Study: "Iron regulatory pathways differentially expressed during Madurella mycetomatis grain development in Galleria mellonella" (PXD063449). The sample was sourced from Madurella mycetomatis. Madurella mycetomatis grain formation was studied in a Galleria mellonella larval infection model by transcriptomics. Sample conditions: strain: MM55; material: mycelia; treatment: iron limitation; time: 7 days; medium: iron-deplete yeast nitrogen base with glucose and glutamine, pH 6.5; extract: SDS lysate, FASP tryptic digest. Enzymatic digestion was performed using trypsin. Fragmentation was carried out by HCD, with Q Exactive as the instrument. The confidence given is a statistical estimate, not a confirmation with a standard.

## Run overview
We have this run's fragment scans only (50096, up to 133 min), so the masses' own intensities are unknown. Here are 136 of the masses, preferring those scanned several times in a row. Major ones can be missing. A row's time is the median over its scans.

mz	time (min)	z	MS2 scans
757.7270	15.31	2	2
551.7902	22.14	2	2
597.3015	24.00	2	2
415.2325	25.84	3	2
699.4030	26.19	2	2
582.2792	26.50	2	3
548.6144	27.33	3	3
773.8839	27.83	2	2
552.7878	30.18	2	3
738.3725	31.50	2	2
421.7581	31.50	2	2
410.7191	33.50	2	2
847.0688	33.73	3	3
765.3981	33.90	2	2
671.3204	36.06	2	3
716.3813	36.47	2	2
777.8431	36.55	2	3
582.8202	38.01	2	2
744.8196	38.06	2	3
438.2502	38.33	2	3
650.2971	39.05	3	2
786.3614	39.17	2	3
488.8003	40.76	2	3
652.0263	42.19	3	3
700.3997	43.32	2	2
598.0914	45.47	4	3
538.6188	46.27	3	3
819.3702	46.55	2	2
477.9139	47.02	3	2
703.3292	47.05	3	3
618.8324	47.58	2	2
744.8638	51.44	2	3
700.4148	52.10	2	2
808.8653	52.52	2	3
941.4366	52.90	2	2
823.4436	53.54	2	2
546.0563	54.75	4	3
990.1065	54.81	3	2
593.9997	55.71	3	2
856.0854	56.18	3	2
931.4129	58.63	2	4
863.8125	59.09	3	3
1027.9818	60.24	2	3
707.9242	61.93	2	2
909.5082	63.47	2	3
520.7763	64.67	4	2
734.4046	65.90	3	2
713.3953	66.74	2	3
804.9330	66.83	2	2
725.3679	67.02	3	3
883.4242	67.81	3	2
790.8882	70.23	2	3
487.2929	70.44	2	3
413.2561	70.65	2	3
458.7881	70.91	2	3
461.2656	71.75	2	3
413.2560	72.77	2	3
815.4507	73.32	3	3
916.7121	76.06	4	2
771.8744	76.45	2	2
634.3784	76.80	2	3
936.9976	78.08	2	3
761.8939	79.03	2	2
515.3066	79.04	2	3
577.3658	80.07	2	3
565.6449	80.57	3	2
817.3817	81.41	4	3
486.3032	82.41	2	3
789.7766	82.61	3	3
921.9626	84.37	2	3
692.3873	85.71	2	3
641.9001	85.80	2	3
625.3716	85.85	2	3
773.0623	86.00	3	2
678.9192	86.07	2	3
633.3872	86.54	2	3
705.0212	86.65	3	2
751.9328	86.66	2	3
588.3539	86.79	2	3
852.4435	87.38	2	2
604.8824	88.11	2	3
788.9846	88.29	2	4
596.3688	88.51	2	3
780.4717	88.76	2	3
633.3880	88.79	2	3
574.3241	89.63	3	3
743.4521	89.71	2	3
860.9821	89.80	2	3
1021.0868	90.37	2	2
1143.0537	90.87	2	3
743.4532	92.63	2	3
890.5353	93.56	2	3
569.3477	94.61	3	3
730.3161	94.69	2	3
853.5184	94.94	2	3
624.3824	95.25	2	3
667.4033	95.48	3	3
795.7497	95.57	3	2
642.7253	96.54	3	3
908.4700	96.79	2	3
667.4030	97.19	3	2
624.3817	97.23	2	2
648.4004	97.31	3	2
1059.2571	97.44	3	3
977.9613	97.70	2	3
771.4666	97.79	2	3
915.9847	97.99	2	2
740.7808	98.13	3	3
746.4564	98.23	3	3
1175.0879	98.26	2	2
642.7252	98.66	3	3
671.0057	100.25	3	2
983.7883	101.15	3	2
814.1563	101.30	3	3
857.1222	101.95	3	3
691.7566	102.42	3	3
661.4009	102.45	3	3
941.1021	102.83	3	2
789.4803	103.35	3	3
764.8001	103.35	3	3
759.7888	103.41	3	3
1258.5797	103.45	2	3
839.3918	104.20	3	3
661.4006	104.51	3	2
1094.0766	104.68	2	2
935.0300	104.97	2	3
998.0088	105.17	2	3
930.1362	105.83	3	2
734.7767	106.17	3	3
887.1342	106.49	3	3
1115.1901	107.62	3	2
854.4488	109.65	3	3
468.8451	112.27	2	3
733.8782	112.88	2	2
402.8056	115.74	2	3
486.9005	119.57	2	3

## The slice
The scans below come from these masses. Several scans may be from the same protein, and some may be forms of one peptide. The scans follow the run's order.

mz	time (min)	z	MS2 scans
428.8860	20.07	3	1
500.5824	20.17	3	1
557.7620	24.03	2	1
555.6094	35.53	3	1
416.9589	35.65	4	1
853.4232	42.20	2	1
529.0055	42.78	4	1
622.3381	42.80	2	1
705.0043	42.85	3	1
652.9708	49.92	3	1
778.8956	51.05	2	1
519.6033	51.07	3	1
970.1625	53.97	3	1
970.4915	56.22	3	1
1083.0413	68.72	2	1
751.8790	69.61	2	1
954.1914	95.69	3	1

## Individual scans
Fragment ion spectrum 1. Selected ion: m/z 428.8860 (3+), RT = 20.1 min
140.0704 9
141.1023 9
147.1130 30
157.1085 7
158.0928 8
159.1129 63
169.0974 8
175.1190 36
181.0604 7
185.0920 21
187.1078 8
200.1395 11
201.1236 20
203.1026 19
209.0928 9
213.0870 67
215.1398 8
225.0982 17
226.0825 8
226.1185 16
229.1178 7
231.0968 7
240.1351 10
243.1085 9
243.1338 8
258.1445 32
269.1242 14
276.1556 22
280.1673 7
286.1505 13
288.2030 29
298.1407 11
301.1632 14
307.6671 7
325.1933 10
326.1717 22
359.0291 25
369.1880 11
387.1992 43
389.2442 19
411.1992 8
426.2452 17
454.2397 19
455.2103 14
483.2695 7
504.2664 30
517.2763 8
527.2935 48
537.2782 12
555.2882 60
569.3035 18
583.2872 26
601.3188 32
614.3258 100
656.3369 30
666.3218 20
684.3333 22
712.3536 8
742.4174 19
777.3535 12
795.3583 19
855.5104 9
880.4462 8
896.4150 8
First choice: TERPAEPDLEK - 99%
Explained peaks: y1 at 147.1130 | y2 at 276.1556 | y3 at 389.2442 | y4 at 504.2664 | y5 at 601.3188 | y5^2+ at 301.1632 | b2 at 231.0968 | b3 at 387.1992 | b5 at 555.2882 | b6 at 684.3333 | b8 at 896.4150 | y2-18 at 258.1445 | y6-18 at 712.3536 | y8-18 at 880.4462 | b2-18 at 213.0870 | b3-18 at 369.1880 | b5-18 at 537.2782 | b6-18 at 666.3218 | a2 at 203.1026 | a5 at 527.2935 | a6 at 656.3369 | internal PAE at 298.1407 | internal PDL at 326.1717 | internal ERPA at 454.2397 | internal EPDL at 455.2103

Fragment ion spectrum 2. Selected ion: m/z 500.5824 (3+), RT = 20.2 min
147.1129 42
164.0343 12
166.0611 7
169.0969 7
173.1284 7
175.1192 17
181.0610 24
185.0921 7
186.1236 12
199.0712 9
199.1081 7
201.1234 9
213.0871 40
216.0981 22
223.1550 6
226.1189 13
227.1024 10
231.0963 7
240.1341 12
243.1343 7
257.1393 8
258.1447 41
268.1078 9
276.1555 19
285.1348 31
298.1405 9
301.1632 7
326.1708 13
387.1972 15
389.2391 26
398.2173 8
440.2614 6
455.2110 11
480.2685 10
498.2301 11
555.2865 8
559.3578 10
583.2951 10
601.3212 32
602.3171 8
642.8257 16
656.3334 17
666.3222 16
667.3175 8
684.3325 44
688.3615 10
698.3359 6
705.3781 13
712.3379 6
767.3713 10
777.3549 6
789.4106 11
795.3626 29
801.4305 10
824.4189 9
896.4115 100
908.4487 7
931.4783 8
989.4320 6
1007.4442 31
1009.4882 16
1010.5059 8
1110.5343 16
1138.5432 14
Against scan 1, this peptide measures about 215.09 Da heavier. The peaks in common include that scan's y1, y2, y3, y5 and y5^2+.
First choice: SQTERPAEPDLEK - 80%
Explained peaks: y1 at 147.1129 | y2 at 276.1555 | y3 at 389.2391 | y5 at 601.3212 | y5^2+ at 301.1632 | y11^2+ at 642.8257 | b2 at 216.0981 | y2-18 at 258.1447 | y10-18^2+ at 583.2951 | y12-17^2+ at 698.3359 | b2-17 at 199.0712 | internal PAE at 298.1405 | internal PDL at 326.1708 | internal TER at 387.1972 | internal EPDL at 455.2110

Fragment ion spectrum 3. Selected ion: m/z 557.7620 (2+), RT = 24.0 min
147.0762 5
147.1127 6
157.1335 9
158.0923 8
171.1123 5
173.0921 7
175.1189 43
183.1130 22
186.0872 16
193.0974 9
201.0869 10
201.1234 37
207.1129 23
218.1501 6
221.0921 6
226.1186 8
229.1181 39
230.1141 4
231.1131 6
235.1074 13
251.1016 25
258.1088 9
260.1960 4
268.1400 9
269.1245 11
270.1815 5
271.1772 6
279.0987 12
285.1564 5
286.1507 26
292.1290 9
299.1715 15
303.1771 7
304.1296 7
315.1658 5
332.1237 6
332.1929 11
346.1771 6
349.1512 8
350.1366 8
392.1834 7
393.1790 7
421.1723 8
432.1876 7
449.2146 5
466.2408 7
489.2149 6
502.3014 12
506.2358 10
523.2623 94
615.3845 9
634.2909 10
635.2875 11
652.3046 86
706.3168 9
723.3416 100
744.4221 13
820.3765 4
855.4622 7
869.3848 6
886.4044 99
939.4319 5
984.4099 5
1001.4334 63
First choice: IDYAEGYQR - 99%
Explained peaks: y1 at 175.1189 | y2 at 303.1771 | y3 at 466.2408 | y4 at 523.2623 | y5 at 652.3046 | y6 at 723.3416 | y7 at 886.4044 | y8 at 1001.4334 | b2 at 229.1181 | b3 at 392.1834 | y1-17 at 158.0923 | y2-17 at 286.1507 | y3-17 at 449.2146 | y4-17 at 506.2358 | y5-18 at 634.2909 | y6-17 at 706.3168 | y7-17 at 869.3848 | y8-17 at 984.4099 | a2 at 201.1234 | internal AE-28 at 173.0921 | internal GY-28 at 193.0974 | internal AE at 201.0869 | internal YA-28 at 207.1129 | internal GY at 221.0921 | internal YA at 235.1074 | internal DY-28 at 251.1016 | internal AEG at 258.1088 | internal DY at 279.0987 | internal YQ at 292.1290 | internal GYQ at 349.1512 | internal DYA at 350.1366 | internal YAEG at 421.1723

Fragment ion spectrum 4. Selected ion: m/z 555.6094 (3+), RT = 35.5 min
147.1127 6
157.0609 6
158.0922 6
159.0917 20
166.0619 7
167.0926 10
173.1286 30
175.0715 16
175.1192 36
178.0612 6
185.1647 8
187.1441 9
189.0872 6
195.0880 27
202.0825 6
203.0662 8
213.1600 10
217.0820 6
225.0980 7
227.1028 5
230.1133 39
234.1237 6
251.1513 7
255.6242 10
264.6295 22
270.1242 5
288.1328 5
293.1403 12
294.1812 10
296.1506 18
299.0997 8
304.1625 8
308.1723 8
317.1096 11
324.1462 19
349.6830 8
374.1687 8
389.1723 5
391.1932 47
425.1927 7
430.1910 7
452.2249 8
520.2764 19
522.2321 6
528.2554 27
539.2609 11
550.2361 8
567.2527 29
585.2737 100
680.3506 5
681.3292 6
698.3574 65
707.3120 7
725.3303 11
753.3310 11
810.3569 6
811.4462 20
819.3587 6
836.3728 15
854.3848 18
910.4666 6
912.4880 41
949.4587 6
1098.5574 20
First choice: DSNIHWTILGHSER - 99%
Explained peaks: y1 at 175.1192 | y2 at 304.1625 | y3 at 391.1932 | y4 at 528.2554 | y4^2+ at 264.6295 | y5 at 585.2737 | y5^2+ at 293.1403 | y6 at 698.3574 | y6^2+ at 349.6830 | y7 at 811.4462 | y8 at 912.4880 | y9 at 1098.5574 | b2 at 203.0662 | b3 at 317.1096 | b4 at 430.1910 | b5 at 567.2527 | b6 at 753.3310 | b7 at 854.3848 | b12^2+ at 681.3292 | y1-17 at 158.0922 | y3-17 at 374.1687 | y4-18^2+ at 255.6242 | y6-18 at 680.3506 | b3-18 at 299.0997 | b7-18 at 836.3728 | b8-18 at 949.4587 | a2 at 175.0715 | a5 at 539.2609 | internal GH-28 at 167.0926 | internal SE-28 at 189.0872 | internal GH at 195.0880 | internal SN at 202.0825 | internal SE at 217.0820 | internal HS at 225.0980 | internal IH at 251.1513 | internal WT-18 at 270.1242 | internal WT at 288.1328 | internal HW-28 at 296.1506 | internal LGH at 308.1723 | internal HW at 324.1462 | internal HWT at 425.1927 | internal SNIH at 452.2249 | immonium W at 159.0917

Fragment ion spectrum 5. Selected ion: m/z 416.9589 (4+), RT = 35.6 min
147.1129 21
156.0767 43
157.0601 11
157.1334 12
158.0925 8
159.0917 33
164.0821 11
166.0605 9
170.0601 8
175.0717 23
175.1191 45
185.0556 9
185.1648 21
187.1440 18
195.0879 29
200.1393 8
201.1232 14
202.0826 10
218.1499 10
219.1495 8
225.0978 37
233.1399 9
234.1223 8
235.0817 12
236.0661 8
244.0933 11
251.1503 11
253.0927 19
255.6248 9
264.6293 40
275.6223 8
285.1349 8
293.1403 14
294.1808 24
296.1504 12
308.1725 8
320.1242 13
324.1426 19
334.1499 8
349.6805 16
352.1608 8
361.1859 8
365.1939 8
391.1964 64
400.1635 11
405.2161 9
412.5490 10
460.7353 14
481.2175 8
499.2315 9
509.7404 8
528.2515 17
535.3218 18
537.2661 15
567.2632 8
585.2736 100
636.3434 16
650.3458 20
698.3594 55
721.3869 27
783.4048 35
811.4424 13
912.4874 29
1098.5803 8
The same neutral mass as scan 4, in a different charge state and at about the same time. Recurring here: scan 4's y4^2+, y5, y5^2+, y6, y6^2+, y7, y8 and y9.
First choice: DSNIHWTILGHSER - 99%
Explained peaks: y1 at 175.1191 | y3 at 391.1964 | y4 at 528.2515 | y4^2+ at 264.6293 | y5 at 585.2736 | y5^2+ at 293.1403 | y6 at 698.3594 | y6^2+ at 349.6805 | y7 at 811.4424 | y8 at 912.4874 | y9 at 1098.5803 | y10^3+ at 412.5490 | y1-17 at 158.0925 | y4-18^2+ at 255.6248 | b2-18 at 185.0556 | a2 at 175.0717 | internal GH at 195.0879 | internal SN at 202.0826 | internal HS at 225.0978 | internal IH at 251.1503 | internal LGH at 308.1725 | internal NIH at 365.1939 | immonium W at 159.0917

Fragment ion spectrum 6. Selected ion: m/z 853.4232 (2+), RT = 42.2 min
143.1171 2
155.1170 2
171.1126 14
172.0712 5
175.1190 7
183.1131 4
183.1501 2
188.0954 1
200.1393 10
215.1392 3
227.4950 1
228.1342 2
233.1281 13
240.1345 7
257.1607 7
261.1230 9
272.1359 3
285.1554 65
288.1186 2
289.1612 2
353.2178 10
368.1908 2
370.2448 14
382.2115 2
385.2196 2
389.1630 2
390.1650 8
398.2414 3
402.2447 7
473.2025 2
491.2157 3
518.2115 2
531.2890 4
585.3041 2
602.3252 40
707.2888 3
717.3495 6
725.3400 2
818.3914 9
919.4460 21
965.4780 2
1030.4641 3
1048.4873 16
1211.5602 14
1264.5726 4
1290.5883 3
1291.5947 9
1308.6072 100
First choice: IGNIPYETTDAELNR - 99%
Explained peaks: y1 at 175.1190 | y2 at 289.1612 | y3 at 402.2447 | y4 at 531.2890 | y5 at 602.3252 | y6 at 717.3495 | y7 at 818.3914 | y8 at 919.4460 | y9 at 1048.4873 | y10 at 1211.5602 | y11 at 1308.6072 | b2 at 171.1126 | b3 at 285.1554 | b4 at 398.2414 | y2-17 at 272.1359 | y3-17 at 385.2196 | y5-17 at 585.3041 | y11-18 at 1290.5883 | a2 at 143.1171 | a3 at 257.1607 | a4 at 370.2448 | internal GN at 172.0712 | internal NI-28 at 200.1393 | internal NI at 228.1342 | internal PY-28 at 233.1281 | internal PY at 261.1230 | internal TDA at 288.1186 | internal TTDA at 389.1630 | internal PYE at 390.1650 | internal PYET at 491.2157 | internal PYETTD at 707.2888

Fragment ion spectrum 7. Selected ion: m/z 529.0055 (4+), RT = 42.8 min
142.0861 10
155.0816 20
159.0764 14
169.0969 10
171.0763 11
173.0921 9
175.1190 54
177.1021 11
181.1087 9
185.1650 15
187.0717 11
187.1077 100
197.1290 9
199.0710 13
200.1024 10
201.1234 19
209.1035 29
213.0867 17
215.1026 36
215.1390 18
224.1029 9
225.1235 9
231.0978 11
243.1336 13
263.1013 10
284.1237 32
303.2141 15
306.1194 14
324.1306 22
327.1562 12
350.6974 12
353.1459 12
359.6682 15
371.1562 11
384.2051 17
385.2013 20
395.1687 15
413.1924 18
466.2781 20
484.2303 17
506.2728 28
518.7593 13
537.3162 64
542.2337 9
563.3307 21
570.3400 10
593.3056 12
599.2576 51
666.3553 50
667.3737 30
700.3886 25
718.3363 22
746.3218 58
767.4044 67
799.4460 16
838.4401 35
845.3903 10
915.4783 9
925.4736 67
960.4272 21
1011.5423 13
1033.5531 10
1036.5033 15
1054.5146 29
First choice: GFAHADFVDVESATEAYKR - 99%
Explained peaks: y1 at 175.1190 | y2 at 303.2141 | y3 at 466.2781 | y4 at 537.3162 | y5 at 666.3553 | y6 at 767.4044 | y6^2+ at 384.2051 | y7 at 838.4401 | y8 at 925.4736 | y9 at 1054.5146 | y10^3+ at 385.2013 | b4 at 413.1924 | b5 at 484.2303 | b6 at 599.2576 | b7 at 746.3218 | b8 at 845.3903 | b9 at 960.4272 | y9-18 at 1036.5033 | y9-18^2+ at 518.7593 | a2 at 177.1021 | internal AT-18 at 155.0816 | internal SA at 159.0764 | internal AT at 173.0921 | internal AH-28 at 181.1087 | internal AD at 187.0717 | internal VD-28 at 187.1077 | internal AH at 209.1035 | internal TE-18 at 213.0867 | internal VD at 215.1026 | internal TE at 231.0978 | internal DF at 263.1013 | internal HAD at 324.1306 | internal AHAD at 395.1687

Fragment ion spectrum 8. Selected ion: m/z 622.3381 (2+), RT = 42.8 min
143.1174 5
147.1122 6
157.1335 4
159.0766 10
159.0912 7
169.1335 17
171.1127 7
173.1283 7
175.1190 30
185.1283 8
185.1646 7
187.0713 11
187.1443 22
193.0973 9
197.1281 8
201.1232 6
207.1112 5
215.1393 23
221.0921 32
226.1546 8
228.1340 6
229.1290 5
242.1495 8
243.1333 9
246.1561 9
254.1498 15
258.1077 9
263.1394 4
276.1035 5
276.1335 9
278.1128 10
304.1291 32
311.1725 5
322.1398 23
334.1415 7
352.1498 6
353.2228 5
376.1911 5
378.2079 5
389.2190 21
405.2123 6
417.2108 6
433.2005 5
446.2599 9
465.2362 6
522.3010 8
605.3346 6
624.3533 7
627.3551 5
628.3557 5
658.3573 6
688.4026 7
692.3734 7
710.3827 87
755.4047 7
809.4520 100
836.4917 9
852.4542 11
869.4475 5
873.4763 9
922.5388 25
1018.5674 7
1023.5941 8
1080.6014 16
First choice: YGTIVSTYIAR - 99%
Explained peaks: y1 at 175.1190 | y2 at 246.1561 | y4 at 522.3010 | y6 at 710.3827 | y7 at 809.4520 | y8 at 922.5388 | y10 at 1080.6014 | b2 at 221.0921 | b3 at 322.1398 | y2-17 at 229.1290 | y5-18 at 605.3346 | y6-18 at 692.3734 | b3-18 at 304.1291 | b4-18 at 417.2108 | a2 at 193.0973 | internal IA-28 at 157.1335 | internal GT at 159.0766 | internal IA at 185.1283 | internal TI-28 at 187.1443 | internal TI-18 at 197.1281 | internal TI at 215.1393 | internal STY-18 at 334.1415 | internal STY at 352.1498 | internal STYI at 465.2362

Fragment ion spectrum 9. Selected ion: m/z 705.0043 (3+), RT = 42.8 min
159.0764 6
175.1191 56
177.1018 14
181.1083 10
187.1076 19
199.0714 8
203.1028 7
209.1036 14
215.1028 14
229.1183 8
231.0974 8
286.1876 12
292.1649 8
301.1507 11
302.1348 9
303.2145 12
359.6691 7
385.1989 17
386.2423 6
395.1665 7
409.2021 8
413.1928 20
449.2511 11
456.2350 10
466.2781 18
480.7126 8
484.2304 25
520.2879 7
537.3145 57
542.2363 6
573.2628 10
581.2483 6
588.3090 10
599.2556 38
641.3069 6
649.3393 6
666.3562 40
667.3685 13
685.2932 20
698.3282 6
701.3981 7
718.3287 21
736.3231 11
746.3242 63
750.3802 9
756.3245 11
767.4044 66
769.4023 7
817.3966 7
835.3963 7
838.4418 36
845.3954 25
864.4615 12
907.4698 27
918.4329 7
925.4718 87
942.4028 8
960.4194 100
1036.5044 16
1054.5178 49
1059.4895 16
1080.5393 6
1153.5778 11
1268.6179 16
The same neutral mass as scan 7, at another charge and at about the same time. The peaks in common include scan 7's y2, y3, y4, y5, y6, y7, y8 and y9.
First choice: GFAHADFVDVESATEAYKR - 99%
Explained peaks: y1 at 175.1191 | y2 at 303.2145 | y3 at 466.2781 | y4 at 537.3145 | y5 at 666.3562 | y6 at 767.4044 | y7 at 838.4418 | y8 at 925.4718 | y9 at 1054.5178 | y10 at 1153.5778 | y11 at 1268.6179 | b4 at 413.1928 | b5 at 484.2304 | b6 at 599.2556 | b7 at 746.3242 | b8 at 845.3954 | b9 at 960.4194 | b9^2+ at 480.7126 | b10 at 1059.4895 | y2-17 at 286.1876 | y3-17 at 449.2511 | y4-17 at 520.2879 | y6-17 at 750.3802 | y8-18 at 907.4698 | y9-18 at 1036.5044 | b6-18 at 581.2483 | b9-18 at 942.4028 | a2 at 177.1018 | a4 at 385.1989 | a5 at 456.2350 | a7 at 718.3287 | a8 at 817.3966 | internal SA at 159.0764 | internal AH-28 at 181.1083 | internal VD-28 at 187.1076 | internal TE-28 at 203.1028 | internal AH at 209.1036 | internal VD at 215.1028 | internal VE at 229.1183 | internal TE at 231.0974 | internal YK at 292.1649 | internal ATE at 302.1348 | internal AHAD at 395.1665

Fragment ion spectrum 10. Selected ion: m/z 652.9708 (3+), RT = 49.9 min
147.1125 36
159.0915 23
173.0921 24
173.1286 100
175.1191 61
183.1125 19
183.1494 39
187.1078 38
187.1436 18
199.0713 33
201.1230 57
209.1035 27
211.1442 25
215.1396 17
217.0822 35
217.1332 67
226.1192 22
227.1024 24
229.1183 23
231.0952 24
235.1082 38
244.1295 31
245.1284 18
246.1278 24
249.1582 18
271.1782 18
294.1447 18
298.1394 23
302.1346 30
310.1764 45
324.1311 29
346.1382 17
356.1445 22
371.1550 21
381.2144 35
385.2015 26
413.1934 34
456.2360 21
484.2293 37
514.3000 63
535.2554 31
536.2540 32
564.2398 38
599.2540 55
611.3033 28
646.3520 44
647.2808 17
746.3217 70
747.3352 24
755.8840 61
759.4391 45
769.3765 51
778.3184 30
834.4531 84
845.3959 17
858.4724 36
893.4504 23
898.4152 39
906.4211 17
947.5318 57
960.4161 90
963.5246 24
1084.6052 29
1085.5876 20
Compared with scan 9, this peptide measures about 156.10 Da lighter. The peaks in common include scan 9's b4, b5, b6, b7, b8 and b9. Shifted by that mass: that scan's y2 to 147.1125 (y1 here), y3 to 310.1764 (y2 here), y4 to 381.2144 (y3 here), y6 to 611.3033 (y5 here), y8 to 769.3765 (y7 here).
First choice: GFAHADFVDVESATEAYK - 99%
Explained peaks: y1 at 147.1125 | y2 at 310.1764 | y3 at 381.2144 | y5 at 611.3033 | y7 at 769.3765 | y8 at 898.4152 | b4 at 413.1934 | b5 at 484.2293 | b6 at 599.2540 | b7 at 746.3217 | b8 at 845.3959 | b9 at 960.4161 | a5 at 456.2360 | internal ATE at 302.1346 | internal HAD at 324.1311

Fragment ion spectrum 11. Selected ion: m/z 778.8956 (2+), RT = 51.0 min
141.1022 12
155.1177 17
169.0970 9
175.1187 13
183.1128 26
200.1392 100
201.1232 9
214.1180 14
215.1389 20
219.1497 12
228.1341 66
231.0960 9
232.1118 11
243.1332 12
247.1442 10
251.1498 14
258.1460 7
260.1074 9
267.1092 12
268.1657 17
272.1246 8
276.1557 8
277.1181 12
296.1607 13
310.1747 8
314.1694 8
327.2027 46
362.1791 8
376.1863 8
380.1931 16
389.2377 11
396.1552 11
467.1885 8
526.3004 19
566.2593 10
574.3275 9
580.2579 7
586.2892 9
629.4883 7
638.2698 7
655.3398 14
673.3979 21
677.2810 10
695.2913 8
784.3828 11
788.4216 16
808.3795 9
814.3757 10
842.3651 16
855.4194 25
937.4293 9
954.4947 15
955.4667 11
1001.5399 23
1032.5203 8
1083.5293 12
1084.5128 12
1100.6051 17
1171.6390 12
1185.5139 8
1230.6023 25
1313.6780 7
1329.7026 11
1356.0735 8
First choice: NLVFEVAEEHLEK - 90%
Explained peaks: y2 at 276.1557 | y3 at 389.2377 | y4 at 526.3004 | y5 at 655.3398 | y6 at 784.3828 | y7 at 855.4194 | y8 at 954.4947 | y9 at 1083.5293 | y10 at 1230.6023 | b2 at 228.1341 | b3 at 327.2027 | y2-18 at 258.1460 | b3-17 at 310.1747 | b5-17 at 586.2892 | a2 at 200.1392 | internal EHL-18 at 362.1791 | internal VFE at 376.1863 | internal EHL at 380.1931 | internal AEEH at 467.1885

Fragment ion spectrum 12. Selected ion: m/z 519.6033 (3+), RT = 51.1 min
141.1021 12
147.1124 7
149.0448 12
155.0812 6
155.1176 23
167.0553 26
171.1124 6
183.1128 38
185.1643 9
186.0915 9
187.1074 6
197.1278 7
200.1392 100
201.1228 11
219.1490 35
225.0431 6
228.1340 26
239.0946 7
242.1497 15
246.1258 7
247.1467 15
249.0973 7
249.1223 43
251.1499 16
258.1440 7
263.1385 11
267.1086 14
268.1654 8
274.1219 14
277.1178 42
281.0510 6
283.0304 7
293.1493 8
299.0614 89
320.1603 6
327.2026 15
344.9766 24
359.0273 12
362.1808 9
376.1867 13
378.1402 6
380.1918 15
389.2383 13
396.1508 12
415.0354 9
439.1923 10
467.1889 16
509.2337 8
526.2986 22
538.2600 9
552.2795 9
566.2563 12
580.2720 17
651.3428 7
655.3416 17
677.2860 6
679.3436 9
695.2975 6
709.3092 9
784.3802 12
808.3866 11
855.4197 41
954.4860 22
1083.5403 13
The same neutral mass as scan 11, in a different charge state and at about the same time. Shared peaks include that scan's b3, y3, y4, y5, y6, y7, y8 and y9.
First choice: NLVFEVAEEHLEK - 99%
Explained peaks: y1 at 147.1124 | y3 at 389.2383 | y4 at 526.2986 | y5 at 655.3416 | y6 at 784.3802 | y7 at 855.4197 | y8 at 954.4860 | y9 at 1083.5403 | b2 at 228.1340 | b3 at 327.2026 | y2-18 at 258.1440 | a2 at 200.1392 | internal EHL-18 at 362.1808 | internal VFE at 376.1867 | internal EEH-18 at 378.1402 | internal EHL at 380.1918 | internal EEH at 396.1508 | internal AEEH at 467.1889 | internal EEHL at 509.2337

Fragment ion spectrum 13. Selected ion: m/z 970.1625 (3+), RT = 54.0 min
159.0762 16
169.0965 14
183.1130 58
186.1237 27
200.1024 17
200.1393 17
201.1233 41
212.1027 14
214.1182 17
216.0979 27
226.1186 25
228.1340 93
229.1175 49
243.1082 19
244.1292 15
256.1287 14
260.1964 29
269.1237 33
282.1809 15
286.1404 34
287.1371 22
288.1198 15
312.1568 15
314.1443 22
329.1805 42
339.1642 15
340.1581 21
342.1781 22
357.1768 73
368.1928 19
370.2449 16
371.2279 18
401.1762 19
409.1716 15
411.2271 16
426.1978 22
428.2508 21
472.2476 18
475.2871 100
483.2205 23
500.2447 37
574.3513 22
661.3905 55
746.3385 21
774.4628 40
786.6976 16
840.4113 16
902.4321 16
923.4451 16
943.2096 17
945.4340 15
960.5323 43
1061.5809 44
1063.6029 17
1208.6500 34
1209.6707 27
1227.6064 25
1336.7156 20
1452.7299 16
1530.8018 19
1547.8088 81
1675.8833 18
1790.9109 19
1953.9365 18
First choice: AGVEVSAQNVYDKPNGAFTGEISVSQLK - 99%
Explained peaks: y2 at 260.1964 | y4 at 475.2871 | y5 at 574.3513 | y6 at 661.3905 | y7 at 774.4628 | y9 at 960.5323 | y10 at 1061.5809 | y11 at 1208.6500 | y13 at 1336.7156 | y15 at 1547.8088 | y16 at 1675.8833 | y17 at 1790.9109 | b3 at 228.1340 | b4 at 357.1768 | y3-18 at 370.2449 | y3-17 at 371.2279 | y15-17 at 1530.8018 | b4-18 at 339.1642 | a3 at 200.1393 | a4 at 329.1805 | internal SA at 159.0762 | internal IS-18 at 183.1130 | internal NV-28 at 186.1237 | internal AQ at 200.1024 | internal IS at 201.1233 | internal PN at 212.1027 | internal NV at 214.1182 | internal SQ at 216.0979 | internal VE at 229.1175 | internal QN at 243.1082 | internal DK at 244.1292 | internal PNG at 269.1237 | internal GVE at 286.1404 | internal SAQ at 287.1371 | internal TGE at 288.1198 | internal AQN at 314.1443 | internal PNGA at 340.1581 | internal QNV at 342.1781 | internal SAQN at 401.1762 | internal VSQL at 428.2508

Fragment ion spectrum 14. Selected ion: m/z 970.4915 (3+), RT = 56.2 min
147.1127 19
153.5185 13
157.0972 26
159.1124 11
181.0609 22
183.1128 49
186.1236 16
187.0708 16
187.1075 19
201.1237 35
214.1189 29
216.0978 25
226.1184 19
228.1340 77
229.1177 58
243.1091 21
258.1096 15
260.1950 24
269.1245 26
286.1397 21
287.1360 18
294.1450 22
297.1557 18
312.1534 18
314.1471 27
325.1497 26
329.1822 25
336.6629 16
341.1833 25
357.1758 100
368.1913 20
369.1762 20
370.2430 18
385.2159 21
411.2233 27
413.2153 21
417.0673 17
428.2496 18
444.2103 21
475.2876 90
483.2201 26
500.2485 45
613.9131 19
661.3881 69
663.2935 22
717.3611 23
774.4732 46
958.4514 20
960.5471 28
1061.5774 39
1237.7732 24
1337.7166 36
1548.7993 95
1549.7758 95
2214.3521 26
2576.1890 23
Against scan 13, this peptide measures about 0.99 Da heavier. Recurring here: scan 13's b3, b4, y2, y4, y6, y7, y9 and y10. Moved by the same mass: scan 13's y15 to 1548.7993.
First choice: AGVEVSAQNVYDKPN(deam)GAFTGEISVSQLK - 90%
Explained peaks: y1 at 147.1127 | y2 at 260.1950 | y4 at 475.2876 | y6 at 661.3881 | y7 at 774.4732 | y9 at 960.5471 | y10 at 1061.5774 | y15 at 1548.7993 | b3 at 228.1340 | b4 at 357.1758 | y3-18 at 370.2430 | y14-18^2+ at 717.3611 | a4 at 329.1822 | internal SAQ-18 at 269.1245 | internal GVE at 286.1397 | internal SAQ at 287.1360 | internal AQN at 314.1471 | internal DKP at 341.1833 | internal AQNV at 413.2153 | internal VSQL at 428.2496

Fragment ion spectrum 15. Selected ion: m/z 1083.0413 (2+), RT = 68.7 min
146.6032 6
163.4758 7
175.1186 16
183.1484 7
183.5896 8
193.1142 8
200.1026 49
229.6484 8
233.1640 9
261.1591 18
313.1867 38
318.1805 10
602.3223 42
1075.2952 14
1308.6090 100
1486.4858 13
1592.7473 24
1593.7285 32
Compared with scan 6, the neutral mass is about 459.24 Da heavier. The peaks in common include that scan's y1, y5 and y11.
First choice: AQLFIGNIPYETTDAELNR - 90%
Explained peaks: y1 at 175.1186 | y5 at 602.3223 | y11 at 1308.6090 | y14 at 1592.7473 | b2 at 200.1026 | b3 at 313.1867 | internal LF-28 at 233.1640 | internal LF at 261.1591 | internal FIG at 318.1805

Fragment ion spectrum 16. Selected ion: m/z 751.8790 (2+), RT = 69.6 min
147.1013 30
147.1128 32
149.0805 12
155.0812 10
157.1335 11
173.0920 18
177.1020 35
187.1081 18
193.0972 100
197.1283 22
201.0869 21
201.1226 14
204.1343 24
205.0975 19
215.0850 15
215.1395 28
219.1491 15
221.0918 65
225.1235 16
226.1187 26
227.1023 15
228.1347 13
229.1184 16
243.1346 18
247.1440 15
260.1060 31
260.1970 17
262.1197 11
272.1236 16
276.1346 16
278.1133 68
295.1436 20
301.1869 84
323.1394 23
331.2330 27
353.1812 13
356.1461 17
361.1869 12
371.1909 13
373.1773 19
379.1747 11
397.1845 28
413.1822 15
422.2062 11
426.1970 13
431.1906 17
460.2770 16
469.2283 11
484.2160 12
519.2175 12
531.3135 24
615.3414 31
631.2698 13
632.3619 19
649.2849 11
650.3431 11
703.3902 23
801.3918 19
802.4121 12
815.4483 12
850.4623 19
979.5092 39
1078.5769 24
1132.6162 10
First choice: GYGFVEFATAEALK - 99%
Explained peaks: y1 at 147.1128 | y2 at 260.1970 | y3 at 331.2330 | y4 at 460.2770 | y5 at 531.3135 | y6 at 632.3619 | y8 at 850.4623 | y9 at 979.5092 | y10 at 1078.5769 | b2 at 221.0918 | b3 at 278.1133 | b3-18 at 260.1060 | a2 at 193.0972 | internal AEA at 272.1236

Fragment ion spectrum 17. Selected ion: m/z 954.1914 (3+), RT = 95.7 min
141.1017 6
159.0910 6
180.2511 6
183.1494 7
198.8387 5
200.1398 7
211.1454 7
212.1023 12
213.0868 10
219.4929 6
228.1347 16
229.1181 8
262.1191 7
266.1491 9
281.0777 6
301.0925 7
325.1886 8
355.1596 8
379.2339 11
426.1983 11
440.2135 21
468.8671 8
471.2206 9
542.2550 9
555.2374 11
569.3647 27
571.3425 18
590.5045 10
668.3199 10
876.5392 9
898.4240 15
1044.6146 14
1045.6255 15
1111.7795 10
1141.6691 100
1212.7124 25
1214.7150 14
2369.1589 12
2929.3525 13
First choice: NLNEAQLDPNVEVVIAPPALYLQLAR - 90%
Explained peaks: y7 at 876.5392 | y9 at 1044.6146 | y10 at 1141.6691 | y10^2+ at 571.3425 | y11 at 1212.7124 | b2 at 228.1347 | b4 at 471.2206 | b5 at 542.2550 | b8 at 898.4240 | a2 at 200.1398 | internal PN at 212.1023 | internal DP at 213.0868 | internal LD at 229.1181 | internal APP at 266.1491 | internal IAPP at 379.2339 | internal DPNV at 426.1983 | internal LDPN at 440.2135 | y9 13C at 1045.6255

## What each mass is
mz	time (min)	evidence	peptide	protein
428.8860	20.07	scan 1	TERPAEPDLEK	31 kDa ribonucleoprotein, chloroplastic (A0A175VNH0)
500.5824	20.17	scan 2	SQTERPAEPDLEK (uncertain)	31 kDa ribonucleoprotein, chloroplastic (A0A175VNH0), if the peptide is right
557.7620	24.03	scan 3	IDYAEGYQR	31 kDa ribonucleoprotein, chloroplastic (A0A175VNH0)
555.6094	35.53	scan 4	DSNIHWTILGHSER	Triosephosphate isomerase (A0A175VY52)
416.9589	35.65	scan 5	DSNIHWTILGHSER	Triosephosphate isomerase (A0A175VY52)
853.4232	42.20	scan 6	IGNIPYETTDAELNR	31 kDa ribonucleoprotein, chloroplastic (A0A175VNH0)
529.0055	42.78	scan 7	GFAHADFVDVESATEAYKR	31 kDa ribonucleoprotein, chloroplastic (A0A175VNH0)
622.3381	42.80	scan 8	YGTIVSTYIAR	31 kDa ribonucleoprotein, chloroplastic (A0A175VNH0)
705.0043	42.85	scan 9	GFAHADFVDVESATEAYKR	31 kDa ribonucleoprotein, chloroplastic (A0A175VNH0)
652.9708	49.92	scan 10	GFAHADFVDVESATEAYK	31 kDa ribonucleoprotein, chloroplastic (A0A175VNH0)
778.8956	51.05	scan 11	NLVFEVAEEHLEK	31 kDa ribonucleoprotein, chloroplastic (A0A175VNH0)
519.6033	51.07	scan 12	NLVFEVAEEHLEK	31 kDa ribonucleoprotein, chloroplastic (A0A175VNH0)
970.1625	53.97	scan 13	AGVEVSAQNVYDKPNGAFTGEISVSQLK	Triosephosphate isomerase (A0A175VY52)
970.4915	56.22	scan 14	AGVEVSAQNVYDKPN(deam)GAFTGEISVSQLK	Triosephosphate isomerase (A0A175VY52)
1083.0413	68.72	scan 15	AQLFIGNIPYETTDAELNR	31 kDa ribonucleoprotein, chloroplastic (A0A175VNH0)
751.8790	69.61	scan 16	GYGFVEFATAEALK	31 kDa ribonucleoprotein, chloroplastic (A0A175VNH0)
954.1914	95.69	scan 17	NLNEAQLDPNVEVVIAPPALYLQLAR	Triosephosphate isomerase (A0A175VY52)

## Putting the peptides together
- Scans 1, 3, 6, 7, 8, 9, 10, 11, 12, 15 and 16: 9 peptides of 31 kDa ribonucleoprotein, chloroplastic (MMYC01_210098, A0A175VNH0). These scans cover residues 98-108, 161-173, 178-188, 196-209, 249-267, 291-309 and 322-330 of its 351 residues. Scan 2 may belong here too.
- Scans 4, 5, 13, 14 and 17: 3 peptides of Triosephosphate isomerase (MMYC01_206675, A0A175VY52). These scans cover residues 26-51 and 57-98 of its 250 residues.